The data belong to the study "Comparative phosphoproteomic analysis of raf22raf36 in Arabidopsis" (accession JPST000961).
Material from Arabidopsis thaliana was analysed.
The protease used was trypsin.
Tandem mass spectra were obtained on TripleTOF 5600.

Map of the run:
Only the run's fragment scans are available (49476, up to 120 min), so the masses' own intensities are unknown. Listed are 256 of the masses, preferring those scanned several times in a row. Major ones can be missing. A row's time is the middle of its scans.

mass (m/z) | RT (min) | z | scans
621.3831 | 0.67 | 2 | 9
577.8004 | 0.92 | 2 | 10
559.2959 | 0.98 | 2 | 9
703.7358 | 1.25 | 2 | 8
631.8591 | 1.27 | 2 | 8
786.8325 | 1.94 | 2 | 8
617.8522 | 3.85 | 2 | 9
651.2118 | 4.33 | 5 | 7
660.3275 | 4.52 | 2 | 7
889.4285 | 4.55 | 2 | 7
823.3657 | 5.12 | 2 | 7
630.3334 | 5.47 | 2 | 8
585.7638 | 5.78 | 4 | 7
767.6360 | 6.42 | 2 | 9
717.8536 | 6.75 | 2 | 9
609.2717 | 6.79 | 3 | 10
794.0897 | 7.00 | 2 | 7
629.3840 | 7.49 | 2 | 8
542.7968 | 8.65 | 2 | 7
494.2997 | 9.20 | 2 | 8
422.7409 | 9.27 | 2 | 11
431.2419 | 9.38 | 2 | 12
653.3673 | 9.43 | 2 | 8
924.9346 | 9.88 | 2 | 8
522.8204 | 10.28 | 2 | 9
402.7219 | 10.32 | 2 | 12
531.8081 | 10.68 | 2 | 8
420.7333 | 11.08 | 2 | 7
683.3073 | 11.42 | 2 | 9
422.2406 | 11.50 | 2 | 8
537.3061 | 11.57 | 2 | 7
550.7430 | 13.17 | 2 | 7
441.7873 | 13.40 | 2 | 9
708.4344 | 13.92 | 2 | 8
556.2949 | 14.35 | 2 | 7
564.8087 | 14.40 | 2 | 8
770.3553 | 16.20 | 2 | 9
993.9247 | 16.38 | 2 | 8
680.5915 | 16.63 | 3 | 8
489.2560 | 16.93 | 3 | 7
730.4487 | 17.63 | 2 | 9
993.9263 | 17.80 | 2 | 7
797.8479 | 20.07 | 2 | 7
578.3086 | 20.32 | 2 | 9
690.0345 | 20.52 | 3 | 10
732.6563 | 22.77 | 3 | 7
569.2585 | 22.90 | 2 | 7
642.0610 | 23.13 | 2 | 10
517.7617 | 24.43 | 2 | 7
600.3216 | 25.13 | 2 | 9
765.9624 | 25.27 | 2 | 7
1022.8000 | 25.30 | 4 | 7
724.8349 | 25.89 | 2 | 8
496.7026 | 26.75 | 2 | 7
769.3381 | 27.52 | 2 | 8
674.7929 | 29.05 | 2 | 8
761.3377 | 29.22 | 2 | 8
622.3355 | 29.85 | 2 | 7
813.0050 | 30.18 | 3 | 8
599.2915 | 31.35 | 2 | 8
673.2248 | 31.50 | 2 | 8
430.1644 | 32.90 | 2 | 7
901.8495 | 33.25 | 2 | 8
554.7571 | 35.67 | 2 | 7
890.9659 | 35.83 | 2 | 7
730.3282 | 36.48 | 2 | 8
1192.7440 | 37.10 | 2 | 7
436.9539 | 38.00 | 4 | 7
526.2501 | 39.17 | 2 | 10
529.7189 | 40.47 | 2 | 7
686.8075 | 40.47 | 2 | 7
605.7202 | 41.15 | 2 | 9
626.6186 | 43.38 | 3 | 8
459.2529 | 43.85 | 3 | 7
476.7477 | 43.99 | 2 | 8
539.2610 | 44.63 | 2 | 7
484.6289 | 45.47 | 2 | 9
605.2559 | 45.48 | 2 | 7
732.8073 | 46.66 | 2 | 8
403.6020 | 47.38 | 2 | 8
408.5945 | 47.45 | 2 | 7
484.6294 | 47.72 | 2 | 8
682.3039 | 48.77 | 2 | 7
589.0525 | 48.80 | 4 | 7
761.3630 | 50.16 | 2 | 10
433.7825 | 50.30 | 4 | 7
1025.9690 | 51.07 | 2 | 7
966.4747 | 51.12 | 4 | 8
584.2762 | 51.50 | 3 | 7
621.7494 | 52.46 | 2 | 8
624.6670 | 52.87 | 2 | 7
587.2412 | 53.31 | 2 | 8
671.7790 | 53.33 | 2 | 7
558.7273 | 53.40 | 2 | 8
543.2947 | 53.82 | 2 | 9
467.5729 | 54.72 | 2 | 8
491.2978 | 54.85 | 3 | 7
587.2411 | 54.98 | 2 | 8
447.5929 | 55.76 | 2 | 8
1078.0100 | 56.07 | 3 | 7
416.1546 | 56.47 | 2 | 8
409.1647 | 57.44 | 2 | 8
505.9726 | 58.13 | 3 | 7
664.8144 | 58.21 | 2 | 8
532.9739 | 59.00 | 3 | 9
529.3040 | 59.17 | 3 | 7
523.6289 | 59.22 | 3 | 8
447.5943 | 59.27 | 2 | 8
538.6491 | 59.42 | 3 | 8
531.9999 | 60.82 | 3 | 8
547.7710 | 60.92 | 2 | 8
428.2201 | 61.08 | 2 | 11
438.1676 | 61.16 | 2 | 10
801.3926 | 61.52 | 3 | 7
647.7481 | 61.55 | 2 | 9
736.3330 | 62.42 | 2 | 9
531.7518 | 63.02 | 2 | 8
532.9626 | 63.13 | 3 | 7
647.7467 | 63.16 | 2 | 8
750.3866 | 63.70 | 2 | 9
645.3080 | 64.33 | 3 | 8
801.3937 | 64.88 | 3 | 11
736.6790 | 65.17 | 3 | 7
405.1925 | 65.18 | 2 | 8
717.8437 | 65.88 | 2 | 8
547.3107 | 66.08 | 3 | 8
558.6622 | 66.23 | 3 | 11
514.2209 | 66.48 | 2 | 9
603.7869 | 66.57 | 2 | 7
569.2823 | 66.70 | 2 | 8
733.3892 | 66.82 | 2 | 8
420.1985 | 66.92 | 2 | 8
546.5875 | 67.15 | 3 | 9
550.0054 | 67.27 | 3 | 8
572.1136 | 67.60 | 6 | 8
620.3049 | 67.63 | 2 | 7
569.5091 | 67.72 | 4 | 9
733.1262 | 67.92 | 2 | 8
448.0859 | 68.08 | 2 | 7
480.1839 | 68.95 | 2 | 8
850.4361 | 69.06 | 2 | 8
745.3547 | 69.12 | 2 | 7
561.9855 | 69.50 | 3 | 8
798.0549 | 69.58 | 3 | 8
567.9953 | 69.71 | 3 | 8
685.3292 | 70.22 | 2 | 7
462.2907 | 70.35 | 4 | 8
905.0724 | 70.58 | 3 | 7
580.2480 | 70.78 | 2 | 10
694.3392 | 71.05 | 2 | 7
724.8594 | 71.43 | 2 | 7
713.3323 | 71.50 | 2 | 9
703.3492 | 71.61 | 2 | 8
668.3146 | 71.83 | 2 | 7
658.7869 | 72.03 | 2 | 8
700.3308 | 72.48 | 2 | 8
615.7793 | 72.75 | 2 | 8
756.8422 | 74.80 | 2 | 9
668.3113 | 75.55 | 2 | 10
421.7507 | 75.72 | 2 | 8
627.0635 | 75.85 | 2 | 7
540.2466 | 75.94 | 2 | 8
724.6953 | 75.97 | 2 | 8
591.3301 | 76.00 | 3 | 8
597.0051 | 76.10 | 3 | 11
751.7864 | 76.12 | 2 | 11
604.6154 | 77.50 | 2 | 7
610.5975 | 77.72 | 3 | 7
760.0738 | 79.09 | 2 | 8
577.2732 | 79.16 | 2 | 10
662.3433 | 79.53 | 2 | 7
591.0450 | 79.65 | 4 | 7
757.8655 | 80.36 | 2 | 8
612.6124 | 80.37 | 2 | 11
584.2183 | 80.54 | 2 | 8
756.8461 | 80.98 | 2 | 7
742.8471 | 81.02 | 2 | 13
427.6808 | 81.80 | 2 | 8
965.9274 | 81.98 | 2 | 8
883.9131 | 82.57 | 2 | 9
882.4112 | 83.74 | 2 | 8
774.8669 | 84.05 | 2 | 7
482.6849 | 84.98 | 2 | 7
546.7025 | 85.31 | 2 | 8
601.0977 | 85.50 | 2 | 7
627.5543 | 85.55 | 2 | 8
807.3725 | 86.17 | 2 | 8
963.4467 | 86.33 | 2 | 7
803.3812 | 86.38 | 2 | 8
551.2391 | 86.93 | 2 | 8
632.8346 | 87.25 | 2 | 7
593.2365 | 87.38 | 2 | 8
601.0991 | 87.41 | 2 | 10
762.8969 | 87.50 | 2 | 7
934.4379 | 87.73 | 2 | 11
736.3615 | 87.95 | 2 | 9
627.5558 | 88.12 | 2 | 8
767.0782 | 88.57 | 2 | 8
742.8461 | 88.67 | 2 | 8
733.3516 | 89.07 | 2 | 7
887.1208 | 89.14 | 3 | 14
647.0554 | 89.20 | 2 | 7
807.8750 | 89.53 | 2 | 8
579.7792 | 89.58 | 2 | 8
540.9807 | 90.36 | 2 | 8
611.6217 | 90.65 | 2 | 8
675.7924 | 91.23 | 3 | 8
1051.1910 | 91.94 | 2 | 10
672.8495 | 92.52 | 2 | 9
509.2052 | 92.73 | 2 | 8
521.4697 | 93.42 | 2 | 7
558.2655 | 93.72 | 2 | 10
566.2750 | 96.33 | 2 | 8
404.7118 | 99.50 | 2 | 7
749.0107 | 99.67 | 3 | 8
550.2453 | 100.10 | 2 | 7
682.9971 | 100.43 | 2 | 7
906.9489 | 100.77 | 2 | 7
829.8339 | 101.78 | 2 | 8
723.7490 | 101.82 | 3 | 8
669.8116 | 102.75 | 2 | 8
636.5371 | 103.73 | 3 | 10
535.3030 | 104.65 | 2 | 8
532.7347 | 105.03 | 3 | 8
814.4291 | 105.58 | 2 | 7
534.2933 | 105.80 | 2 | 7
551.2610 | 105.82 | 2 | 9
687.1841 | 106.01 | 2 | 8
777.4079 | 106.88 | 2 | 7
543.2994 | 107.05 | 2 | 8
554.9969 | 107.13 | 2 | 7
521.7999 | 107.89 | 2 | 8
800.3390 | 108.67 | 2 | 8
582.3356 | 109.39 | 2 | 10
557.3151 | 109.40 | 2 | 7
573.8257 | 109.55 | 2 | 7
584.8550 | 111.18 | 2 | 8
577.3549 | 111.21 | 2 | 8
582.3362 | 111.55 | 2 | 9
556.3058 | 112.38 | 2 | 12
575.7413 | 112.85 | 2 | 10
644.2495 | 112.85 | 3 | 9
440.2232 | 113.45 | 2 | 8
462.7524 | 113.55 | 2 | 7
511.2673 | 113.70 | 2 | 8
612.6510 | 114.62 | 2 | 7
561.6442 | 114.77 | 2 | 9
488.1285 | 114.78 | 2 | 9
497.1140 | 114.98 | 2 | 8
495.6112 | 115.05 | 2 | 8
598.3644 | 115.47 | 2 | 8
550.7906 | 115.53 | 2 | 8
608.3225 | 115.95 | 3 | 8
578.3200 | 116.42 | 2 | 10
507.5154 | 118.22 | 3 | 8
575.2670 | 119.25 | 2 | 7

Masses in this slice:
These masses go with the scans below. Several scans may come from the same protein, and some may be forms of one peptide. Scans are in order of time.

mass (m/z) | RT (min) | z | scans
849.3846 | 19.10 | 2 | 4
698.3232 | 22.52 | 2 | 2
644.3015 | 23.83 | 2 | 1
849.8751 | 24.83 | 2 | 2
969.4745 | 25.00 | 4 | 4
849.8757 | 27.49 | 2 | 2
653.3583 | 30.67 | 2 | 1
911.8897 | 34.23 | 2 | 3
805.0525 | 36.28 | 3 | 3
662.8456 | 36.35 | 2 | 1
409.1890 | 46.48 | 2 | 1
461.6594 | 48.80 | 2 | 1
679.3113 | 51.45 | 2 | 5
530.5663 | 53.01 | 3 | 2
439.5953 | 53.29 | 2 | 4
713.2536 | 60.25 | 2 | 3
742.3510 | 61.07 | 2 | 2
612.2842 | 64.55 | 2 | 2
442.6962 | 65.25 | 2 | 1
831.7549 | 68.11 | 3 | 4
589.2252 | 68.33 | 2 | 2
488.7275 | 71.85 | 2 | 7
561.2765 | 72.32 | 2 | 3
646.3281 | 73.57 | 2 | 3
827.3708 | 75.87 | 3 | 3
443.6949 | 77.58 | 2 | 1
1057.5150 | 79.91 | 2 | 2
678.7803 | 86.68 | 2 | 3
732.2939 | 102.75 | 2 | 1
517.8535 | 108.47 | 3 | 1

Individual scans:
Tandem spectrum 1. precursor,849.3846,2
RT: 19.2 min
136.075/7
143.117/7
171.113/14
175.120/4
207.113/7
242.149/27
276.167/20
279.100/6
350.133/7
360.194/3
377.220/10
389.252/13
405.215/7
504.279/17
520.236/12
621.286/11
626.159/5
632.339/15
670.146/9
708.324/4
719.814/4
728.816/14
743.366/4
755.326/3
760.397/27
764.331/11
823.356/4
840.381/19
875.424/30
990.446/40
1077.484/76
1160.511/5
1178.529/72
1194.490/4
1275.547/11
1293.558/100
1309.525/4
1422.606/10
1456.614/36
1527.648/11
Labelled peaks: 136.075 Y immonium; 143.117 a2; 171.113 b2; 175.120 y1; 242.149 b3; 276.167 y2; 279.100 int(YD); 350.133 int(AYD); 377.220 a4; 389.252 y3; 405.215 b4; 504.279 y4; 520.236 b5; 621.286 b6; 632.339 y5; 708.324 b7; 719.814 y12-H2O++; 728.816 y12++; 743.366 y6-NH3; 755.326 y13-H2O++; 760.397 y6; 764.331 y13++; 823.356 b8; 840.381 p-H2O++; 875.424 y7; 990.446 y8; 1077.484 y9; 1160.511 y10-H2O; 1178.529 y10; 1194.490 b11; 1275.547 y11-H2O; 1293.558 y11; 1309.525 b12; 1422.606 b13; 1456.614 y12; 1527.648 y13
Proposed sequence: GLAYDTSDDQQDITR
Conf.: 99%
Source protein: Ribulose bisphosphate carboxylase/oxygenase activase, chloroplastic (RCA, P10896)

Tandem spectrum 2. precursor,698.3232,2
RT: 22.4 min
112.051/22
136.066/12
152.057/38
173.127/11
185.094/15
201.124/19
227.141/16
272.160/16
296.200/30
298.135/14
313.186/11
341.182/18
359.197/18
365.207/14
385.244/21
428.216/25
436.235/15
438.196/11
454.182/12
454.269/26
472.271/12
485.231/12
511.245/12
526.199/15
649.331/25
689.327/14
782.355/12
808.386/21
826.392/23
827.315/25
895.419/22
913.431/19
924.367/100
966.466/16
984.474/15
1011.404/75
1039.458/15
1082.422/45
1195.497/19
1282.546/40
Labelled peaks: 173.127 a2; 185.094 int(SP); 201.124 b2; 272.160 int(SLA); 296.200 b3-H2O; 341.182 y3-H2O; 359.197 y3; 385.244 b4; 428.216 y4-H3PO4; 454.182 y8-NH3++; 454.269 b5-H2O; 472.271 b5; 526.199 y4; 649.331 p-H3PO4++; 689.327 p-H2O++; 826.392 y8-H3PO4; 827.315 y7; 913.431 y9-H3PO4; 924.367 y8; 984.474 y10-H3PO4; 1011.404 y9; 1082.422 y10; 1282.546 y12
Proposed sequence: ISLASPAETS[+79.9663]PDK
Conf.: 98%
Source protein: Actin-related protein 9 (ARP9, Q9LSW2)

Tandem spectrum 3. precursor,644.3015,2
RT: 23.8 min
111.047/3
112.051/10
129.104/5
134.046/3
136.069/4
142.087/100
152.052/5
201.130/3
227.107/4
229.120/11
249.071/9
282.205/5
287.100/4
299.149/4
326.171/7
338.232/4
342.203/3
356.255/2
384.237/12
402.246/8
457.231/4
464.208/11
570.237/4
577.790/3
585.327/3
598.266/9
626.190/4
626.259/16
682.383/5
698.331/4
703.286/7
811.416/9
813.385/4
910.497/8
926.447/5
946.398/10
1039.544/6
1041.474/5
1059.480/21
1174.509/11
Labelled peaks: 134.046 y1; 229.120 b2; 249.071 y2; 326.171 int(PEV); 342.203 b3; 457.231 b4; 577.790 b10++; 585.327 b5; 682.383 b6; 703.286 y6; 811.416 b7; 910.497 b8; 946.398 y8; 1039.544 b9; 1041.474 y9-H2O; 1059.480 y9; 1174.509 y10
Proposed sequence: IDLDKPEVEDD
Conf.: 99%
Source protein: Nascent polypeptide-associated complex subunit alpha-like protein 1 (At3g12390, Q9LHG9) (or a close relative)

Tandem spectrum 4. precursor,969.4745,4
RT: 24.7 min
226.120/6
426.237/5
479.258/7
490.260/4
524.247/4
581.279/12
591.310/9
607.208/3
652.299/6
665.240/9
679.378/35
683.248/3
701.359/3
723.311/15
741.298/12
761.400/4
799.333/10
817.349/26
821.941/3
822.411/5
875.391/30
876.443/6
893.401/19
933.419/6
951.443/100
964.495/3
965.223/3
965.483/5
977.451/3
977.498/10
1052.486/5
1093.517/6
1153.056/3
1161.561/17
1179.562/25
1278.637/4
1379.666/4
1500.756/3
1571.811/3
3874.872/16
Labelled peaks: -
Proposed sequence: no reliable match

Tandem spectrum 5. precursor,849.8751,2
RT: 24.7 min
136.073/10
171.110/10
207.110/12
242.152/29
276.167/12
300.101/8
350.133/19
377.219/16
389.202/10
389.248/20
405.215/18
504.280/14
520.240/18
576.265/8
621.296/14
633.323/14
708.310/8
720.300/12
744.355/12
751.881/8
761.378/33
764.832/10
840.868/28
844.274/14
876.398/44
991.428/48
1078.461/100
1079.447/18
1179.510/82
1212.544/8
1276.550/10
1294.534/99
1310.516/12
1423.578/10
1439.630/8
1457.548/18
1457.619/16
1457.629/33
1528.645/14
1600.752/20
Relative to scan 1, this peptide measures about 0.98 Da heavier. Shared peaks include that scan's b3, b4, b5, b6, b7, y2, y3 and y4. Moved by the same mass: scan 1's b12 to 1310.516, b13 to 1423.578, y5 to 633.323, y6 to 761.378, y7 to 876.398.
Labelled peaks: 136.073 Y immonium; 171.110 b2; 242.152 b3; 276.167 y2; 350.133 int(AYD); 377.219 a4; 389.248 y3; 405.215 b4; 504.280 y4; 520.240 b5; 621.296 b6; 633.323 y5; 708.310 b7; 720.300 y12-H2O++; 744.355 y6-NH3; 761.378 y6; 764.832 y13++; 840.868 p-H2O++; 876.398 y7; 991.428 y8; 1078.461 y9; 1179.510 y10; 1276.550 y11-H2O; 1294.534 y11; 1310.516 b12; 1423.578 b13; 1457.619 y12; 1528.645 y13
Proposed sequence: GLAYDTSDDQQ[+0.9840]DITR
Conf.: 98%
Source protein: Ribulose bisphosphate carboxylase/oxygenase activase, chloroplastic (RCA, P10896)

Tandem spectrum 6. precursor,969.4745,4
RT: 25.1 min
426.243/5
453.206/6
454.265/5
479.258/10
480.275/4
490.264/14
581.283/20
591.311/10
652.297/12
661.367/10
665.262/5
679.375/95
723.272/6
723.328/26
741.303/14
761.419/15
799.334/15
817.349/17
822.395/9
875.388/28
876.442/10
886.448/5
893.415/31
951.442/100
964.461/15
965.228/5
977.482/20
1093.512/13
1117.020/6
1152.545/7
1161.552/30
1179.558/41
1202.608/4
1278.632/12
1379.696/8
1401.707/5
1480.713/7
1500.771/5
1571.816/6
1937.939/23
Labelled peaks: 490.264 y4; 965.228 p-NH3++++; 1480.713 b27-NH3++; 1937.939 p++
Proposed sequence: VMPLDDITGKTMEEVLWETSSTIDIGDRDHVSER
Conf.: 30%

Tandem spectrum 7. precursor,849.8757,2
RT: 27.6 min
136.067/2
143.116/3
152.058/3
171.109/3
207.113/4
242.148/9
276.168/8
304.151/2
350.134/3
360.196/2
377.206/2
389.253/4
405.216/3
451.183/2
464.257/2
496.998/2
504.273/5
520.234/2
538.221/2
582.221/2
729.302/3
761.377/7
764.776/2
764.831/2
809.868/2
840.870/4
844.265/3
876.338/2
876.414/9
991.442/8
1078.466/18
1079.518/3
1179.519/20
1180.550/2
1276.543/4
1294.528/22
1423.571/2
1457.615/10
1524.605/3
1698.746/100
Labelled peaks: 143.116 a2; 242.148 b3; 276.168 y2; 350.134 int(AYD); 389.253 y3; 405.216 b4; 451.183 int(AYDT); 504.273 y4; 520.234 b5; 729.302 y12++; 761.377 y6; 764.831 y13++; 840.870 p-H2O++; 876.414 y7; 991.442 y8; 1078.466 y9; 1179.519 y10; 1276.543 y11-H2O; 1294.528 y11; 1423.571 b13; 1457.615 y12; 1524.605 b14; 1698.746 p
Proposed sequence: GLAYDTSDDQQ[+0.9840]DITR
Conf.: 50%
Other candidates: GLAYDTSDDQ[+0.9840]QDITR 50%
Source protein: Ribulose bisphosphate carboxylase/oxygenase activase, chloroplastic (RCA, P10896)

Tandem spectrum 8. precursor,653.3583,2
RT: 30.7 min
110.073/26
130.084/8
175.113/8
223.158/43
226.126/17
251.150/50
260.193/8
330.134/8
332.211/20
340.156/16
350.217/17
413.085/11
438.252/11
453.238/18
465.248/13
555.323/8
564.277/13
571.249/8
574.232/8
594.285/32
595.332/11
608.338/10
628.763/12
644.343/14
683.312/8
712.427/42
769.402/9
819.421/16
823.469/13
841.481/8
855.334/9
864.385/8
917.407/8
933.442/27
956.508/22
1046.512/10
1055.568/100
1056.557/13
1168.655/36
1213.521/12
Labelled peaks: 110.073 H immonium; 130.084 y1-NH3; 223.158 a2; 251.150 b2; 260.193 y2; 332.211 b3-H2O; 350.217 b3; 465.248 b4; 594.285 b5; 712.427 y6; 823.469 y7-H2O; 841.481 y7; 933.442 b8; 956.508 y8; 1046.512 b9; 1055.568 y9; 1168.655 y10
Proposed sequence: HLVDEPQNLIK
Conf.: 99%
Source protein: Albumin (ALB, P02769, Bos taurus), a common contaminant

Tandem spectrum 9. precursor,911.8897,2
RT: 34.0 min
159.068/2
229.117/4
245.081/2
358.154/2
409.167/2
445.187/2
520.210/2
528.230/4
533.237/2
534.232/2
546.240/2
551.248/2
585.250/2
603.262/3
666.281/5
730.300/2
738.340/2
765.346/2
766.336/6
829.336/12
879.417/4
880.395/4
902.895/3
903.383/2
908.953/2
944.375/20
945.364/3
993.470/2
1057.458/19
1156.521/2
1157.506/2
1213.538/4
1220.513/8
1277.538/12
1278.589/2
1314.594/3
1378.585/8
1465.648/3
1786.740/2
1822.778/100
Labelled peaks: 229.117 b2; 358.154 b3; 445.187 b4; 528.230 b5-H2O; 533.237 y4-H2O; 534.232 y4-NH3; 546.240 b5; 551.248 y4; 585.250 b6-H2O; 603.262 b6; 666.281 y5; 765.346 y6-CH4SO; 766.336 b7; 829.336 y6; 879.417 b8; 902.895 p-H2O++; 903.383 p-NH3++; 944.375 y7; 1057.458 y8; 1156.521 y9-CH4SO; 1157.506 b10; 1213.538 y10-CH4SO; 1220.513 y9; 1277.538 y10; 1314.594 y11-CH4SO; 1378.585 y11; 1822.778 p
Proposed sequence: LDESTGYIDYDQM[+15.9949]EK
Conf.: 99%
Source protein: Serine hydroxymethyltransferase 1, mitochondrial (SHM1, Q9SZJ5)

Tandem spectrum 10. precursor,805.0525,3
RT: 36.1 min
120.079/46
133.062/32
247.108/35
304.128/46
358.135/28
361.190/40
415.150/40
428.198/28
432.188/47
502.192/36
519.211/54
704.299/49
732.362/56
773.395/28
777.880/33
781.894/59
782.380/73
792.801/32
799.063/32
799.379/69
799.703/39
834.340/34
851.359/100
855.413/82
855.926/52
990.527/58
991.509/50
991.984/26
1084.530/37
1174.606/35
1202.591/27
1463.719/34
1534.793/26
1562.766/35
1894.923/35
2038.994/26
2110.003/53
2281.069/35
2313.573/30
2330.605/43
Labelled peaks: 120.079 F immonium; 133.062 y1; 247.108 y2; 304.128 y3; 358.135 y4-NH3; 361.190 int(NFV); 415.150 y5-NH3; 428.198 b5-H2O; 432.188 y5; 502.192 y6-NH3; 519.211 y6; 704.299 y8; 732.362 b13++; 781.894 b14++; 799.379 p-NH3+++; 834.340 y9-NH3; 851.359 y9; 855.413 b15++; 990.527 b9; 1174.606 a11; 1202.591 b11; 1463.719 b13; 1534.793 a14; 1562.766 b14; 1894.923 b17; 2038.994 b19; 2110.003 b20; 2281.069 b22
Proposed sequence: SGPFGQIFRPDNFVFGQSGAGNN
Conf.: 99%
Source protein: Tubulin beta-9 chain (TUBB9, P29517) (or a close relative)

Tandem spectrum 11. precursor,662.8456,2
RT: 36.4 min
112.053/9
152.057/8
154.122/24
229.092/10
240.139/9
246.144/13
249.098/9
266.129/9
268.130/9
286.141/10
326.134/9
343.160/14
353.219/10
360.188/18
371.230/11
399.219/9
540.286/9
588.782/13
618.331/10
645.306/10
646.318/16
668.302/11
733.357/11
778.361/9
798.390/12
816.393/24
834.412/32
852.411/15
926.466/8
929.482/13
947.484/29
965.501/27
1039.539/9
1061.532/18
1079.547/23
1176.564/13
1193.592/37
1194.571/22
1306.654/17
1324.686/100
Labelled peaks: 229.092 int(NN); 246.144 y2; 268.130 b3-H2O; 286.141 b3; 343.160 y3-NH3; 360.188 y3; 371.230 a4; 399.219 b4; 540.286 b10++; 588.782 b11-NH3++; 646.318 b6-H2O; 733.357 b7-H2O; 834.412 b8-H2O; 852.411 b8; 926.466 y8; 947.484 b9-H2O; 965.501 b9; 1039.539 y9; 1061.532 b10-H2O; 1079.547 b10; 1176.564 b11-NH3; 1193.592 b11; 1324.686 p
Proposed sequence: EGVIQHSTINNL
Conf.: 99%
Source protein: 2-Cys peroxiredoxin BAS1-like, chloroplastic (At5g06290, Q9C5R8) (or a close relative)

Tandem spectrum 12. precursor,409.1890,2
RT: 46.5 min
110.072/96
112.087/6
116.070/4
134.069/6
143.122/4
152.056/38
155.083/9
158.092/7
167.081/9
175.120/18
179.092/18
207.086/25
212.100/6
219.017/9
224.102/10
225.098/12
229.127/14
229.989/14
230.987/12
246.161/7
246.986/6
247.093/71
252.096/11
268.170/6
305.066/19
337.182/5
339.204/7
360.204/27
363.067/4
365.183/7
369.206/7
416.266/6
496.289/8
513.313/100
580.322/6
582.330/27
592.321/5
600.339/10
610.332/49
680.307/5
Labelled peaks: 110.072 H immonium; 112.087 R-NH3 immonium; 155.083 int(PG); 158.092 y1-NH3; 175.120 y1; 207.086 b2-H3PO4; 229.127 y2-NH3; 305.066 b2; 339.204 int(PGLA); 360.204 p-H3PO4++; 416.266 y4; 496.289 y5-NH3; 513.313 y5; 582.330 y6-H3PO4; 680.307 y6
Proposed sequence: HS[+79.9663]PGLAR
Conf.: 99%
Source protein: RNA-binding KH domain-containing protein PEPPER (PEP, Q9SZH4)

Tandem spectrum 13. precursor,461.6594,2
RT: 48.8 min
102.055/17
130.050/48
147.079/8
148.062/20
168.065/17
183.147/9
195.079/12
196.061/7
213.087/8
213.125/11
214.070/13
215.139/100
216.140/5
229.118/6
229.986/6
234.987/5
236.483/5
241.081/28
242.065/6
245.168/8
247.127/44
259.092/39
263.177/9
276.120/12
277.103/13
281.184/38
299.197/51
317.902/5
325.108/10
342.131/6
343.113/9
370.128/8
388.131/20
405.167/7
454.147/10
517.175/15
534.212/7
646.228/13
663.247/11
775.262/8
Labelled peaks: 102.055 a1; 130.050 y1-H2O; 148.062 y1; 241.081 b2-H2O; 259.092 b2; 277.103 y2; 370.128 b3-H2O; 388.131 b3; 517.175 b4; 646.228 b5; 775.262 b6
Proposed sequence: EEEEEEE
Conf.: 98%
Source protein: hypothetical protein (AT9943_LOCUS13066, A0A7G2EW72) (or a close relative)

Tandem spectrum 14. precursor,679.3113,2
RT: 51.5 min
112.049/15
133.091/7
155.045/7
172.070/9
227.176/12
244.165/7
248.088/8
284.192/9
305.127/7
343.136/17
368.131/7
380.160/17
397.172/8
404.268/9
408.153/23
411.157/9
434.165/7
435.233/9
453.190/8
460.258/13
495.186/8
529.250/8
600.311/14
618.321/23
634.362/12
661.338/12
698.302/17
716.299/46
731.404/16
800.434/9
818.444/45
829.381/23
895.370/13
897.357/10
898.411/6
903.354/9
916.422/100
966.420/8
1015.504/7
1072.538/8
Labelled peaks: 155.045 b2-NH3; 172.070 b2; 244.165 y2; 343.136 b4; 411.157 y3; 460.258 y4-H3PO4; 618.321 y6-H3PO4; 698.302 y6-H2O; 716.299 y6; 731.404 y7-H3PO4; 818.444 y8-H3PO4; 829.381 y7; 898.411 y8-H2O; 916.422 y8; 1015.504 y9
Proposed sequence: GNNGVSIGTFS[+79.9663]PK
Conf.: 99%
Source protein: hypothetical protein (AT9943_LOCUS13066, A0A7G2EW72)

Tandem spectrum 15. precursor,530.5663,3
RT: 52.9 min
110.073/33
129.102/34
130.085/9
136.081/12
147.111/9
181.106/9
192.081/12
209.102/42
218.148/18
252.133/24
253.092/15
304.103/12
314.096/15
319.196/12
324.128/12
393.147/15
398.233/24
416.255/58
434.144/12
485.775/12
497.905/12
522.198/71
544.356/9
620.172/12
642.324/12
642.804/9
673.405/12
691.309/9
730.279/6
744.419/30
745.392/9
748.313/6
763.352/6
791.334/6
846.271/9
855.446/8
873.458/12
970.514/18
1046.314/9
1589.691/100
Labelled peaks: 110.073 H immonium; 129.102 y1-H2O; 130.085 y1-NH3; 147.111 y1; 181.106 a2; 209.102 b2; 218.148 y2; 253.092 int(HD); 319.196 y3; 324.128 b3; 393.147 b4-H3PO4; 398.233 y4-H2O; 416.255 y4; 497.905 p-H3PO4+++; 522.198 b5-H3PO4; 544.356 y5; 620.172 b5; 691.309 y12++; 744.419 y7; 846.271 b7; 855.446 y8-H2O; 873.458 y8; 970.514 y9
Proposed sequence: AHDS[+79.9663]EPEAEKPTAK
Conf.: 99%
Source protein: Eukaryotic translation initiation factor 5B (AT9943_LOCUS5686, A0A7G2E3E1)

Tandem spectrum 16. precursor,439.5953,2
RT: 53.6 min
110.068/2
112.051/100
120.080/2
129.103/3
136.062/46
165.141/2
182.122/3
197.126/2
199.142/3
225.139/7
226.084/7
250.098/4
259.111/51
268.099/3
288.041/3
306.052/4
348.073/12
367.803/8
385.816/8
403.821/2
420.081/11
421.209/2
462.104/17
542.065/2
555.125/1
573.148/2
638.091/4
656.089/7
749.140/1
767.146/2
Labelled peaks: -
Proposed sequence: unknown

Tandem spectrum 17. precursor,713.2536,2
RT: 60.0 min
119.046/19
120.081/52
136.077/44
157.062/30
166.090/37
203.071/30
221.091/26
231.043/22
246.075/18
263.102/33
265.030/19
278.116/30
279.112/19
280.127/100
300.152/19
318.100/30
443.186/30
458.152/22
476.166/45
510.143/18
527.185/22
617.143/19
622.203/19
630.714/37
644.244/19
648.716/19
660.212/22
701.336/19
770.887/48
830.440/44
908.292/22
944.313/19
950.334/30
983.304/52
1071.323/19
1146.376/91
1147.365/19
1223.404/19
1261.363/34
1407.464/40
Labelled peaks: 120.081 F immonium; 136.077 Y immonium; 263.102 y2-NH3; 280.127 y2; 443.186 y3; 458.152 b5-H2O; 476.166 b5; 950.334 y5; 983.304 b7; 1146.376 b8
Proposed sequence: SDDGTC[+305.0682]VYNF
Conf.: 35%
Source protein: Ribulose bisphosphate carboxylase/oxygenase activase, chloroplastic (RCA, P10896), if the peptide is right

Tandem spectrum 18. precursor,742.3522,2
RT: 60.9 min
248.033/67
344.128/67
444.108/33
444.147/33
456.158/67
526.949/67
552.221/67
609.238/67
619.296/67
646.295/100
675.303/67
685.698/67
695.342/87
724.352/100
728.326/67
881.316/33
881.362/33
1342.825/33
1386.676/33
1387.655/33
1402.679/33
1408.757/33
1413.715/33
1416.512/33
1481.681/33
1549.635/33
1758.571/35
Labelled peaks: -
Proposed sequence: no confident match

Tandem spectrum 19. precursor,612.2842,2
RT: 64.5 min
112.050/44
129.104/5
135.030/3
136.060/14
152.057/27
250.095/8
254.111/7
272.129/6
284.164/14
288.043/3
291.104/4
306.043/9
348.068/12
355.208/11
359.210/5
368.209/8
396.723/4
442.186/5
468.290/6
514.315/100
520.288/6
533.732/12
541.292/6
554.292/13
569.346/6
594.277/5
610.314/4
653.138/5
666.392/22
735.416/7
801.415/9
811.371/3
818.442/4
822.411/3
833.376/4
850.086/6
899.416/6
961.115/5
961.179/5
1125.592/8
Labelled peaks: 272.129 b3-H2O; 355.208 y3; 368.209 y7-H3PO4++; 468.290 y4; 569.346 y5; 666.392 y6; 735.416 y7-H3PO4; 833.376 y7
Proposed sequence: TSTTS[+79.9663]PTIAHK
Conf.: 98%
Source protein: hypothetical protein (AT9943_LOCUS13066, A0A7G2EW72)

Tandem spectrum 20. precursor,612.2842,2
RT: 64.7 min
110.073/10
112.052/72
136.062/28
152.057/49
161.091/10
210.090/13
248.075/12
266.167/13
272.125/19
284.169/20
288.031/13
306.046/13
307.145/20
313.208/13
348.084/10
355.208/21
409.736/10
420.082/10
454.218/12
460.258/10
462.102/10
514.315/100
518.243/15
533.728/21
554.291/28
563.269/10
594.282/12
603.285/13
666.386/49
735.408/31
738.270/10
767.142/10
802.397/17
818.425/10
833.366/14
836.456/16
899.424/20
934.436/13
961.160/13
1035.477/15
Labelled peaks: 110.073 H immonium; 161.091 a2; 272.125 b3-H2O; 284.169 y2; 355.208 y3; 518.243 y9++; 603.285 p-H2O++; 666.386 y6; 735.408 y7-H3PO4; 738.270 b7-H2O; 836.456 y8-H3PO4; 934.436 y8; 1035.477 y9
Proposed sequence: TSTTS[+79.9663]PTIAHK
Conf.: 95%
Source protein: hypothetical protein (AT9943_LOCUS13066, A0A7G2EW72)

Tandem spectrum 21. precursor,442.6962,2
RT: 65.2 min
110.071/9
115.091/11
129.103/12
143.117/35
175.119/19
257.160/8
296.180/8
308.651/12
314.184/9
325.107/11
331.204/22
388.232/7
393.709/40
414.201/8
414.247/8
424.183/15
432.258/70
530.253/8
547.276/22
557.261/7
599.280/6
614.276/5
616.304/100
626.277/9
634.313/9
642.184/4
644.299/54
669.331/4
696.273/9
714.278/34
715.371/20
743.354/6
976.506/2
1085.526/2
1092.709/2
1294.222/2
Labelled peaks: 143.117 a2; 175.119 y1; 257.160 y2-NH3; 308.651 y6-H3PO4++; 314.184 y3-NH3; 331.204 y3; 393.709 p-H3PO4++; 414.247 y4-H2O; 432.258 y4; 530.253 y5-NH3; 547.276 y5; 616.304 y6-H3PO4; 696.273 y6-H2O; 714.278 y6; 715.371 y7-H3PO4
Proposed sequence: AVS[+79.9663]DTGVR
Conf.: 99%
Source protein: AT4G01090 protein (At4g01090, Q9M155)

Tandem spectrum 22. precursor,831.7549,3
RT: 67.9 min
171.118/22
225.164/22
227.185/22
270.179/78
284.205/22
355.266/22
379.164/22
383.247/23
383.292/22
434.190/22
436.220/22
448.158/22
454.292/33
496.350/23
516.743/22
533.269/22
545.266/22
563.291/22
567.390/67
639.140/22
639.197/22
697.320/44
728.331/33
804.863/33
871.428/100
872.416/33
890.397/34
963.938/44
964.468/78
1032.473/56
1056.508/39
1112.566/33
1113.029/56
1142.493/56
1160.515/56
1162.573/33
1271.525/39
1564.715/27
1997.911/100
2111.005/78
Labelled peaks: 270.179 b3; 379.164 int(SQY); 383.247 y3; 436.220 y7++; 496.350 b5; 533.269 int(QYLQ); 567.390 b6; 871.428 y7; 890.397 y14++; 963.938 y15++; 1142.493 y9-H2O; 1160.515 y9; 1271.525 y10-NH3; 1564.715 y12; 1997.911 y16; 2111.005 b18
Proposed sequence: GLVLIAFSQYLQQ[+0.9840]C[+57.0215]PFDEHVK
Conf.: 85%
Source protein: Albumin (ALB, P02769, Bos taurus), a common contaminant

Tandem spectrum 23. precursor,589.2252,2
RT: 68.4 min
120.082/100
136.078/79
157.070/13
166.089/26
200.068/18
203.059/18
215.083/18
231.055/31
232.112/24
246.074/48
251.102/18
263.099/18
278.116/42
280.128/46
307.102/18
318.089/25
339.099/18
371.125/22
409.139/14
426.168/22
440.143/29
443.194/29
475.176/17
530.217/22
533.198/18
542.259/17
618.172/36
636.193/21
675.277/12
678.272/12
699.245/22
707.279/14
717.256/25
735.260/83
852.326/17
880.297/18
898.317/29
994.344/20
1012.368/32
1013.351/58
Labelled peaks: 120.082 F immonium; 136.078 Y immonium; 166.089 y1; 263.099 y2-NH3; 278.116 int(YN); 280.128 y2; 318.089 b3; 426.168 y3-NH3; 443.194 y3; 542.259 y4; 618.172 b6-H2O; 636.193 b6; 717.256 b7-H2O; 735.260 b7; 880.297 b8-H2O; 898.317 b8; 994.344 b9-H2O; 1012.368 b9
Proposed sequence: SDDGTC[+57.0215]VYNF
Conf.: 99%
Source protein: Ribulose bisphosphate carboxylase/oxygenase activase, chloroplastic (RCA, P10896)

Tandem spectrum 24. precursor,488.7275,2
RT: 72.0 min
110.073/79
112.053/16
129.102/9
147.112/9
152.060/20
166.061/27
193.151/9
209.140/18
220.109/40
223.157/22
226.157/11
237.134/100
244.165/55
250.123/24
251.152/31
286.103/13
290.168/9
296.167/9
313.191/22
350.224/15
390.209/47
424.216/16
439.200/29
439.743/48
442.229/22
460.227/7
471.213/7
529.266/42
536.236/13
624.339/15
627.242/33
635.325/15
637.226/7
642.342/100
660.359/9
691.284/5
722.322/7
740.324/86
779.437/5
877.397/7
Labelled peaks: 110.073 H immonium; 129.102 y1-H2O; 147.112 y1; 209.140 a2; 223.157 int(HL-CO); 226.157 y2-H2O; 237.134 b2; 244.165 y2; 251.152 int(HL); 313.191 y3-H3PO4; 350.224 b3; 390.209 y7-H3PO4++; 439.200 y7++; 439.743 p-H3PO4++; 442.229 y4-H3PO4; 529.266 y5-H3PO4; 627.242 y5; 635.325 b6-H3PO4; 642.342 y6-H3PO4; 722.322 y6-H2O; 740.324 y6; 877.397 y7
Proposed sequence: VHLSES[+79.9663]PK
Conf.: 98%
Source protein: Uncharacterized protein AT4g17720 (dl4895c, O23612)

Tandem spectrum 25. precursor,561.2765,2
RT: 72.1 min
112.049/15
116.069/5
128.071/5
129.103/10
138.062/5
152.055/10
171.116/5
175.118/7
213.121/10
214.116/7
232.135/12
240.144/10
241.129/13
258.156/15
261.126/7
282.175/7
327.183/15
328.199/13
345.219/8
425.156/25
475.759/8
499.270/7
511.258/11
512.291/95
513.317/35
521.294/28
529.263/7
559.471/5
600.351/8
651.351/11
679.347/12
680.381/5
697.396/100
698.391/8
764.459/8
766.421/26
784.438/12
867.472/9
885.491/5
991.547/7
Labelled peaks: 175.118 y1; 240.144 b2-H2O; 241.129 b2-NH3; 258.156 b2; 327.183 b3-H3PO4; 328.199 y3-NH3; 345.219 y3; 425.156 b3; 511.258 b5-H3PO4; 512.291 p-H3PO4++; 513.317 y5; 600.351 y6; 679.347 b7-H3PO4; 680.381 y7-NH3; 697.396 y7; 766.421 y8-H3PO4
Proposed sequence: TRS[+79.9663]PSPALGR
Conf.: 99%
Source protein: Coiled-coil domain-containing protein SCD2 (SCD2, Q8RWD5)

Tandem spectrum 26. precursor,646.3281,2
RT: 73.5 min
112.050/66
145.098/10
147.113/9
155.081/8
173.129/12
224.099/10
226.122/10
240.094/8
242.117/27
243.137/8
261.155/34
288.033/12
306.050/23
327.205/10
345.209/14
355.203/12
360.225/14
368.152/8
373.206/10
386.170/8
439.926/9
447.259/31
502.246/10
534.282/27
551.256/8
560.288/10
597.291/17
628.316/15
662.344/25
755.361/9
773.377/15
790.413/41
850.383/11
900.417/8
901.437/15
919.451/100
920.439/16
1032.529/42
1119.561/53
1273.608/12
Labelled peaks: 145.098 a2; 147.113 y1; 155.081 b2-H2O; 242.117 b3-H2O; 261.155 y2; 355.203 b4-H2O; 360.225 y3; 373.206 b4; 447.259 y4; 502.246 b5; 534.282 y5; 560.288 y10++; 662.344 y6; 773.377 y7-NH3; 790.413 y7; 901.437 y8-H2O; 919.451 y8; 1032.529 y9; 1119.561 y10
Proposed sequence: ATSIEQQSSVNK
Conf.: 99%
Source protein: Protein YCF54, chloroplastic (YCF54, Q9LVM3)

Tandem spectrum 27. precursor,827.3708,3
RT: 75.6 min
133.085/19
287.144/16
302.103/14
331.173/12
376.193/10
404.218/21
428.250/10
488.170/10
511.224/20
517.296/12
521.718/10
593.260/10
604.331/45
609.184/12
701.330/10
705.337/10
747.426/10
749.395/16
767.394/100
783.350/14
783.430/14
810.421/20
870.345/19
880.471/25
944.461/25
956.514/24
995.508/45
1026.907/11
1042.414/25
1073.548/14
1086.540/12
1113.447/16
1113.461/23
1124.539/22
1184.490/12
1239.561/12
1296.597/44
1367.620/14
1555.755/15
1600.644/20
Labelled peaks: 404.218 y4; 511.224 b6-H3PO4; 517.296 y5; 604.331 y6; 609.184 b6; 749.395 y7-H2O; 767.394 y7; 880.471 y8; 944.461 b11-H3PO4; 995.508 y9; 1042.414 b11; 1086.540 b13-H3PO4; 1113.461 b12; 1124.539 y10; 1184.490 b13; 1239.561 y11; 1296.597 y12; 1367.620 y13; 1600.644 b17
Proposed sequence: TAPDGS[+79.9663]PPPAAAAGDEDIYSIDAAK
Conf.: 95%
Other candidates: T[+79.9663]APDGSPPPAAAAGDEDIYSIDAAK 5%
Source protein: hypothetical protein (AT9943_LOCUS7684, A0A7G2E904)

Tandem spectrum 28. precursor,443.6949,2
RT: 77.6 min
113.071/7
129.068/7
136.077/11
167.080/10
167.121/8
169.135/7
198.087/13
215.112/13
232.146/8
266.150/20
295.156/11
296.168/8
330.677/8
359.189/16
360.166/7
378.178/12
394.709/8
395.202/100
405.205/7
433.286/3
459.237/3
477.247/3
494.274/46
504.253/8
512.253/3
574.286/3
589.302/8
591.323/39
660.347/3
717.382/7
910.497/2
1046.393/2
Labelled peaks: 129.068 b2; 136.077 Y immonium; 198.087 b3-H3PO4; 215.112 y2-NH3; 296.168 y5++; 330.677 y6-H3PO4++; 359.189 y7-H3PO4++; 378.178 y3-NH3; 394.709 p-H3PO4++; 395.202 y3; 477.247 y4-NH3; 494.274 y4; 591.323 y5; 660.347 y6-H3PO4; 717.382 y7-H3PO4
Proposed sequence: AGS[+79.9663]PVYGR
Conf.: 99%
Source protein: Coiled-coil domain-containing protein SCD2 (SCD2, Q8RWD5)

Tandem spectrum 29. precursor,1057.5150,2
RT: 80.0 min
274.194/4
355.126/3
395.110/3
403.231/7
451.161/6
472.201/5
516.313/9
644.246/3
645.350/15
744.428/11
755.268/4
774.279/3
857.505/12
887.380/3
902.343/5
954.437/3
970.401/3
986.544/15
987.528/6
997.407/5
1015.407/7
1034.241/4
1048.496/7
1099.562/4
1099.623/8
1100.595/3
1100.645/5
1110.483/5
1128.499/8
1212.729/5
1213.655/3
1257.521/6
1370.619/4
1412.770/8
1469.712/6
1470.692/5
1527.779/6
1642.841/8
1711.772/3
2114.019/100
Labelled peaks: -
Proposed sequence: no confident match

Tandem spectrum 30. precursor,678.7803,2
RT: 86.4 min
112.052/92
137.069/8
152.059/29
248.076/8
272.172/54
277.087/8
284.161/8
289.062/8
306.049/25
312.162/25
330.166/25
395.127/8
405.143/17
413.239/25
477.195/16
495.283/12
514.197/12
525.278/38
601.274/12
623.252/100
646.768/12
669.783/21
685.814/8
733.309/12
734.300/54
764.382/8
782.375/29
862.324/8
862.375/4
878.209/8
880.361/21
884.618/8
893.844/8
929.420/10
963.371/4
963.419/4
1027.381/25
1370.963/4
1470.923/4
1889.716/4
Labelled peaks: 272.172 y2; 277.087 int(M[+15.9949]E); 330.166 b3; 405.143 int(M[+15.9949]EQ); 477.195 b4; 514.197 y8++; 525.278 y5-H3PO4; 623.252 y5; 669.783 p-H2O++; 733.309 y6-H2O; 734.300 b6; 782.375 y7-H3PO4; 880.361 y7; 929.420 y8-H3PO4; 1027.381 y8
Proposed sequence: DTIM[+15.9949]EQPSS[+79.9663]PR
Conf.: 85%
Source protein: Lysine-specific demethylase JMJ18 (JMJ18, F4I6G4)

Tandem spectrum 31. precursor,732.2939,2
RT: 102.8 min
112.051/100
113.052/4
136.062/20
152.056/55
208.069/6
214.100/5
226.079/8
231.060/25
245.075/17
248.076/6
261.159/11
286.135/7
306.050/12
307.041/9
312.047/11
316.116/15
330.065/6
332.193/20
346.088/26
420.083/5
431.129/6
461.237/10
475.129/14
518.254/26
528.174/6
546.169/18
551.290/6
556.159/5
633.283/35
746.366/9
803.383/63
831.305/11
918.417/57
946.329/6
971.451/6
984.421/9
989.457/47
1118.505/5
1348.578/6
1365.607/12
Labelled peaks: 231.060 b2; 245.075 int(DE); 261.159 y3; 316.116 int(DEA); 332.193 y4; 346.088 b3; 461.237 y5; 475.129 b4; 518.254 y6; 546.169 b5; 633.283 y7; 746.366 y8; 803.383 y9; 831.305 b8; 918.417 y10; 946.329 b9; 971.451 y11-H2O; 989.457 y11; 1118.505 y12
Proposed sequence: DDDEADGLDGEAGGK
Conf.: 99%
Source protein: Nascent polypeptide-associated complex subunit alpha-like protein 1 (At3g12390, Q9LHG9)

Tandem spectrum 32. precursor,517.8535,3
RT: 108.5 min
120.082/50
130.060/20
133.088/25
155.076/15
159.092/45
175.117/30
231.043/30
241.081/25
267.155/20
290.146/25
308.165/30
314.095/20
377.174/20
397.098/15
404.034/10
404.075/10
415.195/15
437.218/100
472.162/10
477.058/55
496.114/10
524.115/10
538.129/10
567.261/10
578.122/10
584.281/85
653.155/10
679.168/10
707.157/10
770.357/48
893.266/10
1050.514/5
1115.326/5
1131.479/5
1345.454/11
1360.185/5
Labelled peaks: 120.082 F immonium; 159.092 W immonium; 175.117 y1; 290.146 y2; 377.174 y5-NH3++; 437.218 y3; 496.114 a2; 524.115 b2; 538.129 int(C[+305.0682]E); 567.261 y4-NH3; 584.281 y4; 653.155 b3; 770.357 y5; 1115.326 b6
Proposed sequence: DC[+305.0682]EEWFFDR
Conf.: 85%
Source protein: Chloroplast stem-loop binding protein of 41 kDa a, chloroplastic (CSP41A, Q9LYA9)

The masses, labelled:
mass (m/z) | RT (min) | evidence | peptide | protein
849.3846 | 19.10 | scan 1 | GLAYDTSDDQQDITR | RCA
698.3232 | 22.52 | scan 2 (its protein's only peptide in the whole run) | ISLASPAETS[+79.9663]PDK | ARP9 (rests on one peptide)
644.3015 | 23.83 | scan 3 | IDLDKPEVEDD | At3g12390 (or a close relative)
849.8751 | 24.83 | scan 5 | GLAYDTSDDQQ[+0.9840]DITR | RCA
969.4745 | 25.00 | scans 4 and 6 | VMPLDDITGKTMEEVLWETSSTIDIGDRDHVSER (only a guess) | -
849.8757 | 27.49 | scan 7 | GLAYDTSDDQQ[+0.9840]DITR (site uncertain) | RCA
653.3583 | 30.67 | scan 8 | HLVDEPQNLIK | ALB of Bos taurus, a contaminant
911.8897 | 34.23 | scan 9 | LDESTGYIDYDQM[+15.9949]EK | SHM1
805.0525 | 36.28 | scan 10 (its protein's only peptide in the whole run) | SGPFGQIFRPDNFVFGQSGAGNN | TUBB9 (or a close relative) (rests on one peptide)
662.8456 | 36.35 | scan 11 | EGVIQHSTINNL | At5g06290 (or a close relative)
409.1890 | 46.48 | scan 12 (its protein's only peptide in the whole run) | HS[+79.9663]PGLAR | PEP (rests on one peptide)
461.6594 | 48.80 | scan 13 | EEEEEEE | hypothetical protein (A0A7G2EW72) (or a close relative)
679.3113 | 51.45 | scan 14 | GNNGVSIGTFS[+79.9663]PK | hypothetical protein (A0A7G2EW72)
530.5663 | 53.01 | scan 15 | AHDS[+79.9663]EPEAEKPTAK | Eukaryotic translation initiation factor 5B (A0A7G2E3E1)
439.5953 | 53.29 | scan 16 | no label | -
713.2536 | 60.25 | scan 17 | SDDGTC[+305.0682]VYNF (only a guess) | RCA, if the peptide is right
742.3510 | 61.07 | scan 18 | no label | -
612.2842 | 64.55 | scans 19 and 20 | TSTTS[+79.9663]PTIAHK | hypothetical protein (A0A7G2EW72)
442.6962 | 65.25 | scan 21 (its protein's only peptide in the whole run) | AVS[+79.9663]DTGVR | AT4G01090 protein (Q9M155) (rests on one peptide)
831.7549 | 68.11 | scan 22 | GLVLIAFSQYLQQ[+0.9840]C[+57.0215]PFDEHVK | ALB of Bos taurus, a contaminant
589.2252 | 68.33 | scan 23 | SDDGTC[+57.0215]VYNF | RCA
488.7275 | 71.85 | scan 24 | VHLSES[+79.9663]PK | Uncharacterized protein AT4g17720 (O23612)
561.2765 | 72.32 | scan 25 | TRS[+79.9663]PSPALGR | SCD2
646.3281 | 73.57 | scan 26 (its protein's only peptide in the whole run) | ATSIEQQSSVNK | YCF54 (rests on one peptide)
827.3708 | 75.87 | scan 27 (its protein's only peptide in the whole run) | TAPDGS[+79.9663]PPPAAAAGDEDIYSIDAAK (site uncertain) | hypothetical protein (A0A7G2E904) (rests on one peptide)
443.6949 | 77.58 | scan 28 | AGS[+79.9663]PVYGR | SCD2
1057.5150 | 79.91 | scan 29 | no label | -
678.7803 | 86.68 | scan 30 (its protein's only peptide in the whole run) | DTIM[+15.9949]EQPSS[+79.9663]PR | JMJ18 (rests on one peptide)
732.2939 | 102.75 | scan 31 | DDDEADGLDGEAGGK | At3g12390
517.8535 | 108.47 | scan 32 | DC[+305.0682]EEWFFDR | CSP41A

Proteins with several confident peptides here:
- Scans 1, 5, 7 and 23: 2 peptides of Ribulose bisphosphate carboxylase/oxygenase activase, chloroplastic (RCA, P10896). These scans cover residues 73-87 and 465-474 of its 474 residues. Scan 17 may belong here too.
- Scans 3 and 31: 2 peptides of Nascent polypeptide-associated complex subunit alpha-like protein 1 (At3g12390, Q9LHG9). These scans cover residues 18-28 and 42-56 of its 203 residues. 1 of the peptides could also come from a close relative.
- Scans 8 and 22: 2 peptides of Albumin (ALB, P02769, Bos taurus), a common contaminant. These scans cover residues 45-65 and 402-412 of its 607 residues.
- Scans 13, 14, 19 and 20: 3 peptides of hypothetical protein (AT9943_LOCUS13066, A0A7G2EW72). These scans cover residues 1301-1311, 1898-1904 and 2242-2254 of its 2445 residues. 1 of the peptides could also come from a close relative.
- Scans 25 and 28: 2 peptides of Coiled-coil domain-containing protein SCD2 (SCD2, Q8RWD5). These scans cover residues 6-13 and 126-135 of its 577 residues.